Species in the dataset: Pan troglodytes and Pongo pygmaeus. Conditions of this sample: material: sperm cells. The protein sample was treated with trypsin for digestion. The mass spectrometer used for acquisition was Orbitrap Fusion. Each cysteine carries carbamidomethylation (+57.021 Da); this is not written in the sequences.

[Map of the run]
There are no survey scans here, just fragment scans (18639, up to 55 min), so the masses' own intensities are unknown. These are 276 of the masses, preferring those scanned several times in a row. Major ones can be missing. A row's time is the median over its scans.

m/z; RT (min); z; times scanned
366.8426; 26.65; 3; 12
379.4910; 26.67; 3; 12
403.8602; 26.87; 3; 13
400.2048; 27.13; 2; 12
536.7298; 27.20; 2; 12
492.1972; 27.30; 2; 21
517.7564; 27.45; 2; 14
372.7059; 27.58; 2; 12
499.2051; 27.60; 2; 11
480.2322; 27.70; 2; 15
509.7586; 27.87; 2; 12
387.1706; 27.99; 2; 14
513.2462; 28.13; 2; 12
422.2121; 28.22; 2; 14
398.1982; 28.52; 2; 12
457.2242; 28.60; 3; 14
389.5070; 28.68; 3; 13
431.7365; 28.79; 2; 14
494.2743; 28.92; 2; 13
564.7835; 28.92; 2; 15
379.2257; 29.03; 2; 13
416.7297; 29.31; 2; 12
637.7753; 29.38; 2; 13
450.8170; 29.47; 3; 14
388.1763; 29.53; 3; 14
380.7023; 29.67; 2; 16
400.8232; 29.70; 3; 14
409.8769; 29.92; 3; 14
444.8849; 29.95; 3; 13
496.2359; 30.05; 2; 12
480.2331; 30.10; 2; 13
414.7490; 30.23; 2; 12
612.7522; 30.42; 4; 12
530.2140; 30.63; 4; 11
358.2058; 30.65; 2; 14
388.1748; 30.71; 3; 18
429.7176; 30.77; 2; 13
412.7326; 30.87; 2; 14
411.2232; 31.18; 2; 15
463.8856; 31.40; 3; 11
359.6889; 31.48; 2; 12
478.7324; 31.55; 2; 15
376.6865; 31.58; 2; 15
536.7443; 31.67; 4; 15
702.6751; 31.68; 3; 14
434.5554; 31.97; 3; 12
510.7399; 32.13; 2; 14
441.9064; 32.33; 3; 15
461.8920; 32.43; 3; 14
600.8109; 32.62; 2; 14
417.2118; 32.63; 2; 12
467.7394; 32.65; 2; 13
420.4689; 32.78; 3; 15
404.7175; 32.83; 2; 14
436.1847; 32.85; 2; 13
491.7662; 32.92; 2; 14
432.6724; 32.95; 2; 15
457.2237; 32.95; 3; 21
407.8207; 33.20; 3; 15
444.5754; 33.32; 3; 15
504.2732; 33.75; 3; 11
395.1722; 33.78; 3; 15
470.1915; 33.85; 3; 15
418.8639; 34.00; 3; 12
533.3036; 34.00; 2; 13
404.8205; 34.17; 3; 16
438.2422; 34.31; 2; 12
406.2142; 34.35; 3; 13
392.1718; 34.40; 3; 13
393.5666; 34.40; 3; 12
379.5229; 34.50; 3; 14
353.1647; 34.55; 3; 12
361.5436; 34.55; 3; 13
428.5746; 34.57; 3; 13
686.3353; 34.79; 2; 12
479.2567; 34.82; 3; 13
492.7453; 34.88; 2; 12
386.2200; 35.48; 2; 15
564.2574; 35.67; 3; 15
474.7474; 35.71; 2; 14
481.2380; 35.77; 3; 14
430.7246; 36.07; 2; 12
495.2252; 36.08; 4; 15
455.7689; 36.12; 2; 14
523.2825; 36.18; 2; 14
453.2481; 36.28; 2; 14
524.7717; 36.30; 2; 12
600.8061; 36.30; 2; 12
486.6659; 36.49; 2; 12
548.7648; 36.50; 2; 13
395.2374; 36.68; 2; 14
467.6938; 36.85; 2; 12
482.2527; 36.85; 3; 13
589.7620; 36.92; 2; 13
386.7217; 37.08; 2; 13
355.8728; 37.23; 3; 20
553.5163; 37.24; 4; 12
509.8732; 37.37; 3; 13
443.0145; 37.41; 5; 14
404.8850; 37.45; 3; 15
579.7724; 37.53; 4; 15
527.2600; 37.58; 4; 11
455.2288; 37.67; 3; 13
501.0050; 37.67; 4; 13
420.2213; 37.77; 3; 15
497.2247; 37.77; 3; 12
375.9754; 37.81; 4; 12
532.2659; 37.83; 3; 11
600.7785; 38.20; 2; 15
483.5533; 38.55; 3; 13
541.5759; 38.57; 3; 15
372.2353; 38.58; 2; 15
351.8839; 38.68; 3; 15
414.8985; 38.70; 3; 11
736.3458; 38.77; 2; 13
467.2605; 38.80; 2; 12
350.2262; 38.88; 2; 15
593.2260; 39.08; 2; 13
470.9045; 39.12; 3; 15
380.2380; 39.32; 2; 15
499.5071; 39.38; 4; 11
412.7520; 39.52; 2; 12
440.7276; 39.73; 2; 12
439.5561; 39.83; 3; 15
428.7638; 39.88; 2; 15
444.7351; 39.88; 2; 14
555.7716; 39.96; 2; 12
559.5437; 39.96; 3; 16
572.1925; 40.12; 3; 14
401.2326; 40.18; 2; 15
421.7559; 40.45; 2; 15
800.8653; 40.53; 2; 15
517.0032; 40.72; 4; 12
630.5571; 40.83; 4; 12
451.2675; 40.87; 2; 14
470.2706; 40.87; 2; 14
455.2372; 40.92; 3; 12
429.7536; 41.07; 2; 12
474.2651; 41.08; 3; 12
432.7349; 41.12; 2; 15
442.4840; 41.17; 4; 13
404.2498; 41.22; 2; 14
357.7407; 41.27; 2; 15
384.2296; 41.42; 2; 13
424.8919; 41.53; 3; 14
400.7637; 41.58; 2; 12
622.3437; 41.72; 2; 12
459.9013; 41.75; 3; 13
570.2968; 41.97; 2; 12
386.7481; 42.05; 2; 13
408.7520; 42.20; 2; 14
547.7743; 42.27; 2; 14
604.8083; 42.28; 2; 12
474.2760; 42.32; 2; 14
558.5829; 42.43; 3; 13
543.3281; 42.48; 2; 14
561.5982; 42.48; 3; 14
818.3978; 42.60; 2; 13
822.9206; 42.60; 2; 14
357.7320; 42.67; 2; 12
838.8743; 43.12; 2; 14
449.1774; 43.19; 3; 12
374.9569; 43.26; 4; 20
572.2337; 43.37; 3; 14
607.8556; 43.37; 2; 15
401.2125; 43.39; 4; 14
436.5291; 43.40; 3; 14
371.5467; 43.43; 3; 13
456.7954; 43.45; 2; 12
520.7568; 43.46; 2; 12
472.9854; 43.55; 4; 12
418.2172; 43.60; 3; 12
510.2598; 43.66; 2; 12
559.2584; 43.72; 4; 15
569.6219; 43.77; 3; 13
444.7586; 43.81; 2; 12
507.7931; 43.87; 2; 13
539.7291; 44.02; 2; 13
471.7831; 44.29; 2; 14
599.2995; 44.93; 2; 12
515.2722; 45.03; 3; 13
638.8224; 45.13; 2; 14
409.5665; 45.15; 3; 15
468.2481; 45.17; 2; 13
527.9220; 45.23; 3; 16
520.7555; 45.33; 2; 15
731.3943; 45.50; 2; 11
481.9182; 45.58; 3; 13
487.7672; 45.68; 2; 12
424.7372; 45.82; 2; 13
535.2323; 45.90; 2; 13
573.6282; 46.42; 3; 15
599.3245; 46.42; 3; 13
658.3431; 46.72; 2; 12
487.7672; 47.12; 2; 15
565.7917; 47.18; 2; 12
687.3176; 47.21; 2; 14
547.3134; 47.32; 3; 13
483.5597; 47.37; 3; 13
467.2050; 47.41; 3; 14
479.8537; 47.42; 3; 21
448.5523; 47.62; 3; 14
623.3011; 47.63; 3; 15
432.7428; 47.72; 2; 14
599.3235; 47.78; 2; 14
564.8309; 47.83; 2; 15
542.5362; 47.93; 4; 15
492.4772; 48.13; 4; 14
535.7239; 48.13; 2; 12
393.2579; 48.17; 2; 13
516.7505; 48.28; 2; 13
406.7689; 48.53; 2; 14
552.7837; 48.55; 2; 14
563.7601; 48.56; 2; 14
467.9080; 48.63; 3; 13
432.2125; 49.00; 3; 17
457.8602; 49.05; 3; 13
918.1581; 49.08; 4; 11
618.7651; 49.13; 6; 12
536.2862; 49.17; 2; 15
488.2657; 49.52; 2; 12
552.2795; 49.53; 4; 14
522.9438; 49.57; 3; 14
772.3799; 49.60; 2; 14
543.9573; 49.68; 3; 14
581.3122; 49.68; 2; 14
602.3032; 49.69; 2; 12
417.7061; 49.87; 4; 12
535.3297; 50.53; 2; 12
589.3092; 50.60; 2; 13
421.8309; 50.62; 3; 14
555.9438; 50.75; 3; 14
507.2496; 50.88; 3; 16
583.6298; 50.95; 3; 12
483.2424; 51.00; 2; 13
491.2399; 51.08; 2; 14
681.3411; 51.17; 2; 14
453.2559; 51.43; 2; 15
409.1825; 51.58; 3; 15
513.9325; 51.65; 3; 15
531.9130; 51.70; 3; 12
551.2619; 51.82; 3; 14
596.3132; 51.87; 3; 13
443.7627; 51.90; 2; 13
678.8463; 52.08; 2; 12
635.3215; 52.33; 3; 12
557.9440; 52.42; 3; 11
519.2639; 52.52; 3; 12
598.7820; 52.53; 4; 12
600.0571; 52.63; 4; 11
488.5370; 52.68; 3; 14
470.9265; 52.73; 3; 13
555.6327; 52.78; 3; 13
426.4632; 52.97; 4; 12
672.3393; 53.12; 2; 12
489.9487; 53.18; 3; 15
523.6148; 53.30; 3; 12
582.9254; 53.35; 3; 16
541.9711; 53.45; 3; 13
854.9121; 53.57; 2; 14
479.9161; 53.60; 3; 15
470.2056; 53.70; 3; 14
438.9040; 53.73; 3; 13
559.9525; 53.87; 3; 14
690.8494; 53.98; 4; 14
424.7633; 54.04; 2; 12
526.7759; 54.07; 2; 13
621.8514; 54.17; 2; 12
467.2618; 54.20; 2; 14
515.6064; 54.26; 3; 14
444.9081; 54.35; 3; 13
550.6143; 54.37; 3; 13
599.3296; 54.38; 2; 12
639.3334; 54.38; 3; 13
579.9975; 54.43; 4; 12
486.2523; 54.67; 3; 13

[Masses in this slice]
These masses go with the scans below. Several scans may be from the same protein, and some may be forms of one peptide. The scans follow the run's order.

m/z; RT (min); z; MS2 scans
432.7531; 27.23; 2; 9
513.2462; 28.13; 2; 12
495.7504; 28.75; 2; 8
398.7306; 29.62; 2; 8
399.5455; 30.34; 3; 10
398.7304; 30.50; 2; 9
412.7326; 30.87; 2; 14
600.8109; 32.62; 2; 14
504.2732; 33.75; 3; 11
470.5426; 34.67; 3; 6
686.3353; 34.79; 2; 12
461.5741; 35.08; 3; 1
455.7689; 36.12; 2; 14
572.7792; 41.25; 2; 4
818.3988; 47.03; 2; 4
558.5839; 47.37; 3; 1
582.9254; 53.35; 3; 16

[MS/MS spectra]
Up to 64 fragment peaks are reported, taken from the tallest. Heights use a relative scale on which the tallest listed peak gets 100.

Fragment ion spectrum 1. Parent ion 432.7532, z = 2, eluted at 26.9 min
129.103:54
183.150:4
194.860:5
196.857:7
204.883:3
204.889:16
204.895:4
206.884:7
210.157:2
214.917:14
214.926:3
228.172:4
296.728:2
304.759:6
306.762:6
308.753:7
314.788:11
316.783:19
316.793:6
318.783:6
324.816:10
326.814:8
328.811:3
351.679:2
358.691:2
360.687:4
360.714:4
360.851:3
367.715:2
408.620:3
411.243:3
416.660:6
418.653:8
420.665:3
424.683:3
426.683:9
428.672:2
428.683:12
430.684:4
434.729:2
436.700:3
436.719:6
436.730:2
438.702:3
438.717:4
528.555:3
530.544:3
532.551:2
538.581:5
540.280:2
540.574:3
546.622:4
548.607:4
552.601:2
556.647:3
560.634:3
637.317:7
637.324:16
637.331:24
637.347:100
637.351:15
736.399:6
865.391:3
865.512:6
Interpreted peaks:
b2-H2O	210.157
b2	228.172
y3	411.243
y4	540.280
y5	637.347
y6	736.399
Interpretation: KVPEHVR, highly likely, 90%
Source protein: AKAP3 isoform 1 (AKAP3, A0A6D2XEQ1)

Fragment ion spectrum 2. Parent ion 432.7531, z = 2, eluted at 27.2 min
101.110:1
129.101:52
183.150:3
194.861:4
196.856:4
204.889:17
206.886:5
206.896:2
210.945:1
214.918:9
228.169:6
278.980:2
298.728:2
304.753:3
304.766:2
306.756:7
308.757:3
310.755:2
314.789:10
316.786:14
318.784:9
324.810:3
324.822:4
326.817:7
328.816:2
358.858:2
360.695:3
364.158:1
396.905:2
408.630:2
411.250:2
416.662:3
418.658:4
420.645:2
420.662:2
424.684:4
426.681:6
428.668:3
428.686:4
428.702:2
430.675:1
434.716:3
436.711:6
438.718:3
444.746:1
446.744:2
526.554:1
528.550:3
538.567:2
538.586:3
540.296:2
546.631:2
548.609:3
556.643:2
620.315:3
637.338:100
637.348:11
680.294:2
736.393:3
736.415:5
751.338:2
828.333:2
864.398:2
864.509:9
The same precursor as scan 1 and at about the same time. Shared peaks include scan 1's b2, y3, y5 and y6.
Interpreted peaks:
b2	228.169
y3	411.250
y4	540.296
y5-NH3	620.315
y5	637.338
y6	736.415
precursor	864.509
Interpretation: KVPEHVR, highly likely, 85%
Source protein: AKAP3 isoform 1 (AKAP3, A0A6D2XEQ1)

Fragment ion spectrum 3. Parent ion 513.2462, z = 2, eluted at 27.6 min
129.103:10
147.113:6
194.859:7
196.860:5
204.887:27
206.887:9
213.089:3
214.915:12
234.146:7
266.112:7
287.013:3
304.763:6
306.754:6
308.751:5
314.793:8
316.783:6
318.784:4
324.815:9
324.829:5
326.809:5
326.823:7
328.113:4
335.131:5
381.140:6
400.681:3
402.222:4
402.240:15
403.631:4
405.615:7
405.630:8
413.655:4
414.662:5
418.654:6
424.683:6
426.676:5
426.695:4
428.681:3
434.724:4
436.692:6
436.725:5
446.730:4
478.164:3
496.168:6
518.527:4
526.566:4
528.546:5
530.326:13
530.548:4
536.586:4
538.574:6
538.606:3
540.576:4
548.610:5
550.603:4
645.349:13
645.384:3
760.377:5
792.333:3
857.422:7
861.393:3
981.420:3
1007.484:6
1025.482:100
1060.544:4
Interpreted peaks:
y1-H2O	129.103
y1	147.113
y2	234.146
b3	266.112
b4	381.140
y4	402.240
b5-H2O	478.164
b5	496.168
y5	530.326
y6	645.349
y7	760.377
y8	857.422
precursor	1025.482
Interpretation: [Gln->pyro-Glu]-QGPDDKPASK, almost certain, 99%
Source protein: AKAP3 isoform 1 (AKAP3, A0A6D2XEQ1)

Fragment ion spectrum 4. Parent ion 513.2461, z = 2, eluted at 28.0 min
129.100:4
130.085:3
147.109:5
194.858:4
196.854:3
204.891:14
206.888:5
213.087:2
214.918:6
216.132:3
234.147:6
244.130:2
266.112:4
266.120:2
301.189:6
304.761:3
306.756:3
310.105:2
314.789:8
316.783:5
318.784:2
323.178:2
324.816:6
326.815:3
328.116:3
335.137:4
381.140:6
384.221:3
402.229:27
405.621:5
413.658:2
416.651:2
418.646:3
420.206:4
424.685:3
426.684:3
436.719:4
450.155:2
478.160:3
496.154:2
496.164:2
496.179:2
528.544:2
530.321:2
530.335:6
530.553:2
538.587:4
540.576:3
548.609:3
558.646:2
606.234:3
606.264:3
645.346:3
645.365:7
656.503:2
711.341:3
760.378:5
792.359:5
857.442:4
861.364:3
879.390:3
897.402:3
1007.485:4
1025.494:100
Same precursor as scan 3 and at about the same time. Shared peaks include scan 3's b3, b4, b5, y2, y4, y5, y6 and y7.
Interpreted peaks:
y1-NH3	130.085
y2-H2O	216.132
y2	234.147
b3	266.112
y6++	323.178
int(PDD)	328.116
b4	381.140
y4-H2O	384.221
y4	402.229
b5-H2O	478.160
b5	496.164
y5	530.335
y6	645.365
y7	760.378
b8	792.359
y8	857.442
b9-H2O	861.364
b9	879.390
precursor	1025.494
Interpretation: [Gln->pyro-Glu]-QGPDDKPASK, almost certain, 99%
Source protein: AKAP3 isoform 1 (AKAP3, A0A6D2XEQ1)

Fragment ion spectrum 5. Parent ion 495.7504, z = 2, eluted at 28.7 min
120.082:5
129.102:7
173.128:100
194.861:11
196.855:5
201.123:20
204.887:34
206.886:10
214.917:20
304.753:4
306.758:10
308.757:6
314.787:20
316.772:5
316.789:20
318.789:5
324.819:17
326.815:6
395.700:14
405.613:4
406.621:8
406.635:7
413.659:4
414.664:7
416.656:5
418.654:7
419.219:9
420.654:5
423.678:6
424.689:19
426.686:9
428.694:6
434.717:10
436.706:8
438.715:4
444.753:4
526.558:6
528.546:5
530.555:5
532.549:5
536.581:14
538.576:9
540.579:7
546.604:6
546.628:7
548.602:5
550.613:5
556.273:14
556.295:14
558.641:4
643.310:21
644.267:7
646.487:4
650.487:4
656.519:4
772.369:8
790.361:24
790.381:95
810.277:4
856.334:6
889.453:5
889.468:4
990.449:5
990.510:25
Interpreted peaks:
imm F	120.082
y1-H2O	129.102
a2	173.128
b2	201.123
y7++	395.700
y4	419.219
y5	556.295
y6	643.310
y7-H2O	772.369
y7	790.381
y8	889.453
Interpretation: TVFSHGSQK, almost certain, 99%
Source protein: AKAP3 isoform 1 (AKAP3, A0A6D2XEQ1)

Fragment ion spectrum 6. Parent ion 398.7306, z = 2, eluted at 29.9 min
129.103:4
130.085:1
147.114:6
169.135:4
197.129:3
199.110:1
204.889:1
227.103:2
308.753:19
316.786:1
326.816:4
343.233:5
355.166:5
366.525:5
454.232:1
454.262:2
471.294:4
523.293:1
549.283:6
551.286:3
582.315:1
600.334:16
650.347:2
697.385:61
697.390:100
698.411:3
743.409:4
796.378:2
Interpreted peaks:
y1-H2O	129.103
y1-NH3	130.085
y1	147.114
a2	169.135
b2	197.129
int(PE-CO)	199.110
int(PE)	227.103
y3	343.233
b4	454.232
y4-NH3	454.262
y4	471.294
b5	551.286
y5-H2O	582.315
y5	600.334
b6	650.347
y6	697.390
Interpretation: VPEQPVK, almost certain, 99%
Source protein: AKAP3 isoform 1 (AKAP3, A0A6D2XEQ1)

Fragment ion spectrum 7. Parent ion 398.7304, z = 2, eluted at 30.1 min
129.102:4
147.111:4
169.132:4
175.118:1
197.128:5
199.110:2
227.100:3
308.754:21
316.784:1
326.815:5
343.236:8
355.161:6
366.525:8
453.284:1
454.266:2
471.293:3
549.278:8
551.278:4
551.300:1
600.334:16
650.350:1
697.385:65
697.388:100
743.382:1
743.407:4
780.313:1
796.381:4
The same precursor as scan 6 and at about the same time. Shared peaks include that scan's b2, b5, b6, y1, y3, y4, y5 and y6.
Interpreted peaks:
y1-H2O	129.102
y1	147.111
a2	169.132
b2	197.128
y3	343.236
int(PEQ)	355.161
y4-H2O	453.284
y4-NH3	454.266
y4	471.293
b5	551.278
y5	600.334
b6	650.350
y6	697.388
Interpretation: VPEQPVK, almost certain, 99%
Source protein: AKAP3 isoform 1 (AKAP3, A0A6D2XEQ1)

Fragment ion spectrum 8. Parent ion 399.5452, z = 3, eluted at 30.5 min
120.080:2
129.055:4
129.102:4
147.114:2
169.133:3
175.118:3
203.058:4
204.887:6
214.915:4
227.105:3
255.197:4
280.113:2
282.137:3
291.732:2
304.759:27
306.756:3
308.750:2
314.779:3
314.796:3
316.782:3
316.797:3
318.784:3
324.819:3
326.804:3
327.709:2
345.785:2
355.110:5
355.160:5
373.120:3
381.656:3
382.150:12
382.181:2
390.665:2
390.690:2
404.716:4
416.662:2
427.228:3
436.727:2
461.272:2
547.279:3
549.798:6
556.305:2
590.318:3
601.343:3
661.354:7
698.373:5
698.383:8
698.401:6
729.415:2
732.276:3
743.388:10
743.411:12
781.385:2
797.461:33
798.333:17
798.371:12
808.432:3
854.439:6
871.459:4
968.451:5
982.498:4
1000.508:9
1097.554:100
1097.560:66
Against scan 6, this peptide measures about 400.17 Da heavier. Shifted by that mass: that scan's y1 to 547.279 (y4 here), y3 to 743.411 (y6 here), y4 to 871.459 (y7 here), y5 to 1000.508 (y8 here), y6 to 1097.560 (y9 here).
Interpreted peaks:
a2	169.133
y1	175.118
int(PEQ)	355.160
y7-H2O++	427.228
y4	547.279
y6	743.411
y7-NH3	854.439
y7	871.459
y8-H2O	982.498
y8	1000.508
y9	1097.560
Interpretation: VPEQPVKEDR, almost certain, 99%
Source protein: AKAP3 isoform 1 (AKAP3, A0A6D2XEQ1)

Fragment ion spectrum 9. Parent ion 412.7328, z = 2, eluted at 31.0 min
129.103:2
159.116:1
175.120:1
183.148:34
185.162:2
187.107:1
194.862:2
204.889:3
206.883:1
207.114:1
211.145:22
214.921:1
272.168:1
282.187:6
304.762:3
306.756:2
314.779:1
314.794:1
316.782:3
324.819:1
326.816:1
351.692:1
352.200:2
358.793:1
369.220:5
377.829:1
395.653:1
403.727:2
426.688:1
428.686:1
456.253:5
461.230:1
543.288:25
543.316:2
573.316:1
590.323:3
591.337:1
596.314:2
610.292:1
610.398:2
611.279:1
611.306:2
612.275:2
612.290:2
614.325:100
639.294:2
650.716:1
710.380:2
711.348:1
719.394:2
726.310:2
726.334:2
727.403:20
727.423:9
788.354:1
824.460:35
Interpreted peaks:
y1	175.120
a2	183.148
b2	211.145
y2	272.168
b3	282.187
y3-NH3	352.200
b4	369.220
precursor-H2O++	403.727
b5	456.253
y5	543.288
y6-H2O	596.314
y6	614.325
y7-NH3	710.380
y7	727.403
precursor	824.460
Interpretation: PLASSPPR, almost certain, 99%
Source protein: AKAP3 isoform 1 (AKAP3, A0A6D2XEQ1)

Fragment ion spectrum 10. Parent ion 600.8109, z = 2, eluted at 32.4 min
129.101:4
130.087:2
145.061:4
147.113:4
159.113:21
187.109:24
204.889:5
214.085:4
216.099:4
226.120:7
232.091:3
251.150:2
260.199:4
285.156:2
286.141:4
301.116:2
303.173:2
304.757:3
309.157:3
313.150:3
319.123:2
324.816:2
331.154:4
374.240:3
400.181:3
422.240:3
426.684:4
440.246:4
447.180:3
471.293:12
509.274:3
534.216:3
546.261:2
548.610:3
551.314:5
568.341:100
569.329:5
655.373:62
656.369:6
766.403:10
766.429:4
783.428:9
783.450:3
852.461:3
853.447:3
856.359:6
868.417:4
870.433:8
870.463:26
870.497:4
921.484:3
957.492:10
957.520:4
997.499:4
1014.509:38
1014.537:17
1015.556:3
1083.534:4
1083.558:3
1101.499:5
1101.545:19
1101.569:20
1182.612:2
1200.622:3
Interpreted peaks:
y1-H2O	129.101
y1-NH3	130.087
int(SG)	145.061
y1	147.113
a2	159.113
b2	187.109
b3-H2O	226.120
int(SGS)	232.091
y2	260.199
int(PPN)	309.157
b4-H2O	313.150
int(SGSS)	319.123
b4	331.154
y3	374.240
b5-H2O	400.181
int(PPNL)	422.240
y4	471.293
b6	546.261
y5-NH3	551.314
y5	568.341
y6	655.373
y7-NH3	766.403
y7	783.428
y8-H2O	852.461
y8-NH3	853.447
y8	870.463
y9	957.492
y10-NH3	997.499
y10	1014.509
y11-H2O	1083.534
y11	1101.545
precursor	1200.622
Interpretation: VSGSSQSPPNLK, almost certain, 99%
Source protein: AKAP3 isoform 1 (AKAP3, A0A6D2XEQ1)

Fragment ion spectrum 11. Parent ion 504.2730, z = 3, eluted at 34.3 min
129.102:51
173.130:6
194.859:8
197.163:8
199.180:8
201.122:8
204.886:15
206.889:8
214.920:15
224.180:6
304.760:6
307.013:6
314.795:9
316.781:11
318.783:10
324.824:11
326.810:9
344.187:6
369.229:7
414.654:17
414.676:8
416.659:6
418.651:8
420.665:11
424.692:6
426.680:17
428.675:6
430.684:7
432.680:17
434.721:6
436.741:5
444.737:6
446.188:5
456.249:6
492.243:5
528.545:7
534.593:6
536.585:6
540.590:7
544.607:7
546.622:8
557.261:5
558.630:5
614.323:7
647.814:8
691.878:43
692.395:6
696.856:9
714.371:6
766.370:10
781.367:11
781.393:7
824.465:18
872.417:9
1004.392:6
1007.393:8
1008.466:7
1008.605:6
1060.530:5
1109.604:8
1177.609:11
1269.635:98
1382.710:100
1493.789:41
Interpreted peaks:
b2-H2O	224.180
b5++	344.187
y3	369.229
y4	456.249
y6	614.323
y8	824.465
y10	1109.604
y11	1269.635
y12	1382.710
Interpretation: KLCERPLASSPPR, almost certain, 99%
Source protein: AKAP3 isoform 1 (AKAP3, A0A6D2XEQ1)

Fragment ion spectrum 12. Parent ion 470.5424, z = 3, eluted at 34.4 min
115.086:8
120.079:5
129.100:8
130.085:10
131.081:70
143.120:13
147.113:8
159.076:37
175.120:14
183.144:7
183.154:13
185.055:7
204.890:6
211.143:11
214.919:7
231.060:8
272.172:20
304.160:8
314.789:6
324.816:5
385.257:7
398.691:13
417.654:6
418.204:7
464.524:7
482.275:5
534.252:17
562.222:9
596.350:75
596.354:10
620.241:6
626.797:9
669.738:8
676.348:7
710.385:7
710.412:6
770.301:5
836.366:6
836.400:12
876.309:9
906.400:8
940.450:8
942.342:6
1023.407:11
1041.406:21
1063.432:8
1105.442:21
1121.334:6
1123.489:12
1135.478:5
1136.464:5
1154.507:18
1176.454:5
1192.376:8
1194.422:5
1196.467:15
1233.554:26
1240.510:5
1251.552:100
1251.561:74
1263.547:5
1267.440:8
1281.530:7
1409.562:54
Interpreted peaks:
y1-H2O	129.100
y1-NH3	130.085
a2	131.081
y1	147.113
b2	159.076
y8	942.342
y9-H2O	1023.407
y9	1041.406
b10	1063.432
y10	1154.507
y11-H2O	1233.554
y11	1251.552
Interpretation: SAPIVGDQEQAEK with a calcium ion in place of two protons (+37.947 Da); the site is not settled, highly likely, 90%
Source protein: AKAP3 isoform 1 (AKAP3, A0A6D2XEQ1)

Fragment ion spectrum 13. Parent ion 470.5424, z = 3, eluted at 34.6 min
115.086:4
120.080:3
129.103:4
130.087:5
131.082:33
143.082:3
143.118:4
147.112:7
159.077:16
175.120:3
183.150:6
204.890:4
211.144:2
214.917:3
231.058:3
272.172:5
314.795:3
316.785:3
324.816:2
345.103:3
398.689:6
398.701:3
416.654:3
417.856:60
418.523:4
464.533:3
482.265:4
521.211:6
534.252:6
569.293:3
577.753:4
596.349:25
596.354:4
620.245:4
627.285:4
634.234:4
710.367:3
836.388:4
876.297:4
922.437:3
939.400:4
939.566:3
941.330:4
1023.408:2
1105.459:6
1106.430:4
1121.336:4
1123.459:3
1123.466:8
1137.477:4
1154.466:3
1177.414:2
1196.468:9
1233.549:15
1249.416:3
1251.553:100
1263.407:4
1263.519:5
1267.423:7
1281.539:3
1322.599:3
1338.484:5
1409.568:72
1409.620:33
Interpreted peaks: none made
Interpretation: no reliable match

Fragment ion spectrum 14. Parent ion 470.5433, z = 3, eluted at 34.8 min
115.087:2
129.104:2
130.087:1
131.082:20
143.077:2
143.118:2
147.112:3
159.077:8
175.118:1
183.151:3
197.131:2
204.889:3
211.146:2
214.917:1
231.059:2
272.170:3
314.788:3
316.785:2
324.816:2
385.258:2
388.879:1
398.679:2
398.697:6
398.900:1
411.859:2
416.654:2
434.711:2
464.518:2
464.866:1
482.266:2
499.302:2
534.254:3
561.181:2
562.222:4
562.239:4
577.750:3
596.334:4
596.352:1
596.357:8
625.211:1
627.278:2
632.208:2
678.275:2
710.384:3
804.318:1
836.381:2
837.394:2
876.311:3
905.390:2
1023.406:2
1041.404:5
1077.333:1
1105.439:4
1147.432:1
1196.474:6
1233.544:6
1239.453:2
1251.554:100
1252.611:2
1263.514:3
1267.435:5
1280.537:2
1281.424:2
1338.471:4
Interpreted peaks: none made
Interpretation: no peptide assigned

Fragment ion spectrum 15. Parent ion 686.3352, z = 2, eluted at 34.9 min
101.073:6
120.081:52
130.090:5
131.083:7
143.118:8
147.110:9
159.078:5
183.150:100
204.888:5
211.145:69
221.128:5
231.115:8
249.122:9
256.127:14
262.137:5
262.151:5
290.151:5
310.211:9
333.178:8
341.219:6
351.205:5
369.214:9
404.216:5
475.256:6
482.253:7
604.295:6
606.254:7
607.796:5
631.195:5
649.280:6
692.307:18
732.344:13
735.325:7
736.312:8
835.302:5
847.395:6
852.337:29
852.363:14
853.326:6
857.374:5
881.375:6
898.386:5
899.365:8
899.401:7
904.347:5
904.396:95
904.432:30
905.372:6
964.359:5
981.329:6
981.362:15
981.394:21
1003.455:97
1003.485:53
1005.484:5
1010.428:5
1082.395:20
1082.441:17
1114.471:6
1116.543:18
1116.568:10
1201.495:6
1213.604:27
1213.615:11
Relative to scan 12, this peptide measures about 37.95 Da lighter. Shared peaks include that scan's b2 and y1. Shifted by that mass: scan 12's y8 to 904.396, y9 to 1003.455, y10 to 1116.543, y11 to 1213.604.
Interpreted peaks:
a2	131.083
y1	147.110
b2	159.078
b3	256.127
int(PIV)	310.211
a4	341.219
b4-H2O	351.205
b4	369.214
y4	475.256
y5	604.295
y6	732.344
y7	847.395
y8	904.396
y9	1003.455
y10	1116.543
y11	1213.604
Interpretation: SAPIVGDQEQAEK, almost certain, 99%
Source protein: AKAP3 isoform 1 (AKAP3, A0A6D2XEQ1)

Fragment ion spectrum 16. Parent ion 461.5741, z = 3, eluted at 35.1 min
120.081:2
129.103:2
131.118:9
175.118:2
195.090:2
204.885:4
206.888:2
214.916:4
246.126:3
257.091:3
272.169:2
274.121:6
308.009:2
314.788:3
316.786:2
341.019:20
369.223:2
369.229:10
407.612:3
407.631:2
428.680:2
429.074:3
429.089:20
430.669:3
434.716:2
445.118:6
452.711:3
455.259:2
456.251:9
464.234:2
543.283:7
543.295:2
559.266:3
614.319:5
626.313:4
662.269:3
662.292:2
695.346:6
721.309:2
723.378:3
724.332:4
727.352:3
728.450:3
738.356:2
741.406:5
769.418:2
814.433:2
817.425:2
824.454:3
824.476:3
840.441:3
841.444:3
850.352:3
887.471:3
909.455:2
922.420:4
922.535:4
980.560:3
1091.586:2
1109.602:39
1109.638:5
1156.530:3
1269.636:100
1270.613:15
Compared with scan 11, this peptide measures about 128.10 Da lighter. Shared peaks include that scan's y3, y4, y6, y8, y10 and y11.
Interpreted peaks:
y1	175.118
a2	246.126
y2	272.169
b2	274.121
y3	369.223
y4	456.251
b8++	464.234
y5	543.283
b4	559.266
y6	614.319
y11-H2O++	626.313
y8	824.454
b7	840.441
b7 M+1	841.444
b8-H2O	909.455
y9	980.560
y10-H2O	1091.586
y10	1109.602
y11	1269.636
Interpretation: LCERPLASSPPR, almost certain, 99%
Source protein: AKAP3 isoform 1 (AKAP3, A0A6D2XEQ1)

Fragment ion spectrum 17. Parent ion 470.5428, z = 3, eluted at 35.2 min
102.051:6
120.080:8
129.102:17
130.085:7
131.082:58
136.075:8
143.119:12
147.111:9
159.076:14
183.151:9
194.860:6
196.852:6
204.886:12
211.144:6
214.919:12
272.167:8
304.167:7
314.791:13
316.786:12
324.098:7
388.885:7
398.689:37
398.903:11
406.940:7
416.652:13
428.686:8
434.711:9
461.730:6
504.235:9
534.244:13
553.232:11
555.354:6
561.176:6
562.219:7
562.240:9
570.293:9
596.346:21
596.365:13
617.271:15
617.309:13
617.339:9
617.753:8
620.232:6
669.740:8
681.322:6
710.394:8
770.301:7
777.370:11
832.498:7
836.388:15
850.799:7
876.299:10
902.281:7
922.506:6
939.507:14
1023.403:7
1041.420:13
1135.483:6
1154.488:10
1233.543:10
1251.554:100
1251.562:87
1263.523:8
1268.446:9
Interpreted peaks:
y1-H2O	129.102
y1-NH3	130.085
a2	131.082
y1	147.111
b2	159.076
y11-H2O++	617.271
y6	770.301
y9-H2O	1023.403
y9	1041.420
y10	1154.488
y11-H2O	1233.543
y11	1251.554
b12	1263.523
Interpretation: SAPIVGDQEQAEK, carrying a calcium ion in place of two protons (+37.947 Da) at an undetermined site, less likely, 35%
Source protein: AKAP3 isoform 1 (AKAP3, A0A6D2XEQ1), if the peptide is right

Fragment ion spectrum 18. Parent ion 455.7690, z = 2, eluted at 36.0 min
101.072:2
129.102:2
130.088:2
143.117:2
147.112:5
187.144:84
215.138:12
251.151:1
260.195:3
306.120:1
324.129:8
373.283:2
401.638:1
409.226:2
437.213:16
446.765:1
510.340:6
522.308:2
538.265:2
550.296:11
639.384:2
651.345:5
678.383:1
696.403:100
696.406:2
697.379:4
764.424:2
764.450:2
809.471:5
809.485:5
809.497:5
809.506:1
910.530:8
Interpreted peaks:
y1-H2O	129.102
y1-NH3	130.088
y1	147.112
a2	187.144
b2	215.138
int(HI)	251.151
y2	260.195
int(GEH-H2O)	306.120
int(GEH)	324.129
y3	373.283
int(LGEH)	437.213
precursor-H2O++	446.765
y4	510.340
b5	538.265
y5	639.384
b6	651.345
y6-H2O	678.383
y6	696.403
b7	764.424
y7	809.485
precursor	910.530
Interpretation: TLGEHIIK, almost certain, 99%
Source protein: AKAP3 isoform 1 (AKAP3, A0A6D2XEQ1)

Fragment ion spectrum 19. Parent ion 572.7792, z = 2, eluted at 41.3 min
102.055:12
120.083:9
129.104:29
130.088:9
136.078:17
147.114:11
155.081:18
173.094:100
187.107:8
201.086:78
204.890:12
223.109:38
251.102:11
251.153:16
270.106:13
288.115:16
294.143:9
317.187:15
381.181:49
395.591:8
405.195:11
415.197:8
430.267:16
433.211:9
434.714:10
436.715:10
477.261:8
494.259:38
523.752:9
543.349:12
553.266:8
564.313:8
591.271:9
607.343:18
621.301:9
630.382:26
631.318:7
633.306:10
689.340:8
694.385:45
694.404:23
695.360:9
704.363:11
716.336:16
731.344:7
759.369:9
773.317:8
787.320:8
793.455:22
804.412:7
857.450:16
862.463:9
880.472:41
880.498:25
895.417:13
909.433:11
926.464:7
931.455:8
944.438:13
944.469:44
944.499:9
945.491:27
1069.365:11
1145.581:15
Interpreted peaks:
imm E	102.055
y1-NH3	130.088
imm Y	136.078
y1	147.114
a2	173.094
b2	201.086
int(SY)	251.102
b3-H2O	270.106
b3	288.115
y2	294.143
y3	381.181
y4-CH4SO	430.267
y4	494.259
y5-CH4SO	543.349
y5	607.343
y6-CH4SO	630.382
y6	694.385
y7	857.450
y8-CH4SO	880.472
y8-H2O	926.464
y8	944.469
Interpretation: AESYSLISM[Oxidation]K, almost certain, 99%
Source protein: AKAP3 isoform 1 (AKAP3, A0A6D2XEQ1)

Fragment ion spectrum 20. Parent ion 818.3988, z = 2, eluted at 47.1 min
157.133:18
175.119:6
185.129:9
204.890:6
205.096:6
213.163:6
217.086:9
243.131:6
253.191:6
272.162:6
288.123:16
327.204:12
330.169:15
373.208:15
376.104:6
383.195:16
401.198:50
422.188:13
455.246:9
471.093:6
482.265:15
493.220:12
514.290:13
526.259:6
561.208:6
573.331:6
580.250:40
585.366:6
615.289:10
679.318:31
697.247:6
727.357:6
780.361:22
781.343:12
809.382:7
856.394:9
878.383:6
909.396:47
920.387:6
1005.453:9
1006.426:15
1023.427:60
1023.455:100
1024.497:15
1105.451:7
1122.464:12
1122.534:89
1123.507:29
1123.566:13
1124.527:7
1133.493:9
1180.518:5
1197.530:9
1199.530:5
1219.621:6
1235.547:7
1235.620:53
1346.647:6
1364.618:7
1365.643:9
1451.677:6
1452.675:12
Interpreted peaks:
a2	157.133
y1	175.119
b2	185.129
b3	272.162
int(LVN)	327.204
int(SEL)	330.169
a4	373.208
b4-H2O	383.195
b4	401.198
y3	422.188
y4	493.220
b5	514.290
y5	580.250
y6	679.318
y7	780.361
y8	909.396
y9-H2O	1005.453
y9-NH3	1006.426
y9	1023.455
y10	1122.534
y11	1235.620
y12-H2O	1346.647
y13	1451.677
Interpretation: IASELVNETVSACSR, almost certain, 99%
Source protein: AKAP3 isoform 1 (AKAP3, A0A6D2XEQ1)

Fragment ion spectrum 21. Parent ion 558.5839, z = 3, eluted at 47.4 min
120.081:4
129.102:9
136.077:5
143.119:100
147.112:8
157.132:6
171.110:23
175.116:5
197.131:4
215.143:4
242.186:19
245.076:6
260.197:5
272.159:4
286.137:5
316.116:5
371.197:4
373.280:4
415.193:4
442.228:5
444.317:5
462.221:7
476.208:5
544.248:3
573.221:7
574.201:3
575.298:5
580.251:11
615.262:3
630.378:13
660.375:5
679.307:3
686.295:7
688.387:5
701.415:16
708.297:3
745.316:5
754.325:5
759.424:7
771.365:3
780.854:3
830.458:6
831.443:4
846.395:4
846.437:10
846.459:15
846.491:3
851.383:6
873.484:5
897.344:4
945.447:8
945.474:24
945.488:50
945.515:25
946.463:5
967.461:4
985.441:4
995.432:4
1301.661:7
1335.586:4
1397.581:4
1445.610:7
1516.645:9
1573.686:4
Interpreted peaks:
a2	157.132
y1	175.116
b3	272.159
y5	580.251
y6	679.307
y13++	745.316
y14++	780.854
b9	995.432
Interpretation: IASELVNETVSACSR with a potassium ion in place of a proton (+37.956 Da) (unlocalised), less likely, 25%
Source protein: AKAP3 isoform 1 (AKAP3, A0A6D2XEQ1), if the peptide is right

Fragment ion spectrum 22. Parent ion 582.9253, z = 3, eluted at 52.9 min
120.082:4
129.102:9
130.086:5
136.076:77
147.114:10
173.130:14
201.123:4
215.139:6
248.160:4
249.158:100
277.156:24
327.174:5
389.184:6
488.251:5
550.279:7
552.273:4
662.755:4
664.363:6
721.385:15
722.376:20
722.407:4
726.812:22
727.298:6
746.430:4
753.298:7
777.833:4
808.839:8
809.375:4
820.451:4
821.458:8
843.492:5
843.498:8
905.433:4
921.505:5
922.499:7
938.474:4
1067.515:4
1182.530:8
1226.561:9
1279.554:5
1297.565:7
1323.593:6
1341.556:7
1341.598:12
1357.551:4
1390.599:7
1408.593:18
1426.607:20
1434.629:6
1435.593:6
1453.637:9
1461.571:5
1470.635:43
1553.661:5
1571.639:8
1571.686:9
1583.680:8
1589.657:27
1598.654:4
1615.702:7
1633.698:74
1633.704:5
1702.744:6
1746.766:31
Interpreted peaks:
y1-H2O	129.102
y1-NH3	130.086
imm Y	136.076
y1	147.114
y4-NH3++	201.123
int(LT)	215.139
y2	248.160
a2	249.158
b2	277.156
y14-H2O++	726.812
y14-NH3++	727.298
y8	746.430
y15-NH3++	808.839
y9	843.492
y12	1226.561
y13-H2O	1323.593
y13	1341.598
y14	1470.635
y15-H2O	1615.702
y15	1633.698
Interpretation: LYEDDETPGALSGLTK with a calcium ion in place of two protons (+37.947 Da) (unlocalised), highly likely, 90%
Source protein: AKAP3 isoform 1 (AKAP3, A0A6D2XEQ1)

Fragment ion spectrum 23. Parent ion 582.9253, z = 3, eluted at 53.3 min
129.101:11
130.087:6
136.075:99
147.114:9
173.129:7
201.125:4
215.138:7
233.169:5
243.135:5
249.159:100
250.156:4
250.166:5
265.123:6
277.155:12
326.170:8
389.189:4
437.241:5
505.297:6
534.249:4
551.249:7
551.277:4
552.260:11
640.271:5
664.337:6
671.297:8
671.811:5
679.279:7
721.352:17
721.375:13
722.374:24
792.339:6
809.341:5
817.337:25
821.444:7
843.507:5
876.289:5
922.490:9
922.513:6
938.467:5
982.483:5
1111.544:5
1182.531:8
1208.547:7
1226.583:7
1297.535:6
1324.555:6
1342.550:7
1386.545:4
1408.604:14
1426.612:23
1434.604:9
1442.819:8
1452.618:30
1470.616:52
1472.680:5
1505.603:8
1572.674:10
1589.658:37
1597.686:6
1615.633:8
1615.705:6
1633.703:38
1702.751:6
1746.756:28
Same precursor as scan 22 and at about the same time. A modification may sit on another residue here, which would move the fragments between the two sites. Shared peaks include scan 22's b2, y1, y9, y14 and y15.
Interpreted peaks:
y1-NH3	130.087
imm Y	136.075
y1	147.114
y4-NH3++	201.125
int(LT)	215.138
a2	249.159
b2	277.155
y5	505.297
y13++	671.297
y15++	817.337
y9	843.507
y11	1111.544
y12-H2O	1208.547
y13-NH3	1324.555
b13	1386.545
y14-H2O	1452.618
y14	1470.616
y15-H2O	1615.705
y15	1633.703
Interpretation: LYEDDETPGALSGLTK with a calcium ion in place of two protons (+37.947 Da) (unlocalised), highly likely, 90%
Source protein: AKAP3 isoform 1 (AKAP3, A0A6D2XEQ1)

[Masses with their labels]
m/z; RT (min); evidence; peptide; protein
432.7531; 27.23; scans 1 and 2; KVPEHVR; AKAP3
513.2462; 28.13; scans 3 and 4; [Gln->pyro-Glu]-QGPDDKPASK; AKAP3
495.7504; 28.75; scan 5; TVFSHGSQK; AKAP3
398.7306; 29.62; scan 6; VPEQPVK; AKAP3
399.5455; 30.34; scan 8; VPEQPVKEDR; AKAP3
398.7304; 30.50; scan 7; VPEQPVK; AKAP3
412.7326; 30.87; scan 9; PLASSPPR; AKAP3
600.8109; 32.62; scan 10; VSGSSQSPPNLK; AKAP3
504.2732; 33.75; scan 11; KLCERPLASSPPR; AKAP3
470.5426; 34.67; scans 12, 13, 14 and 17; SAPIVGDQEQAEK and a calcium ion in place of two protons (+37.947 Da), position not fixed by the fragments; AKAP3
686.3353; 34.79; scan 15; SAPIVGDQEQAEK; AKAP3
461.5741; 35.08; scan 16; LCERPLASSPPR; AKAP3
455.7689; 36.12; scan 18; TLGEHIIK; AKAP3
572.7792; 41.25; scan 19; AESYSLISM[Oxidation]K; AKAP3
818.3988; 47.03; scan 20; IASELVNETVSACSR; AKAP3
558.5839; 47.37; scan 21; IASELVNETVSACSR and a potassium ion in place of a proton (+37.956 Da), position not fixed by the fragments (only a guess); AKAP3, if the peptide is right
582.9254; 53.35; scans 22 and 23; LYEDDETPGALSGLTK and a calcium ion in place of two protons (+37.947 Da), position not fixed by the fragments; AKAP3

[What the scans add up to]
- Scans 1, 2, 3, 4, 5, 6, 7, 8, 9, 10, 11, 12, 15, 16, 18, 19, 20, 22 and 23: 14 peptides of AKAP3 isoform 1 (AKAP3, A0A6D2XEQ1). These scans cover residues 174-188, 202-213, 228-237, 361-369, 389-395, 401-410, 448-455, 575-587 and 617-655 of its 858 residues. Scans 17 and 21 may belong here too.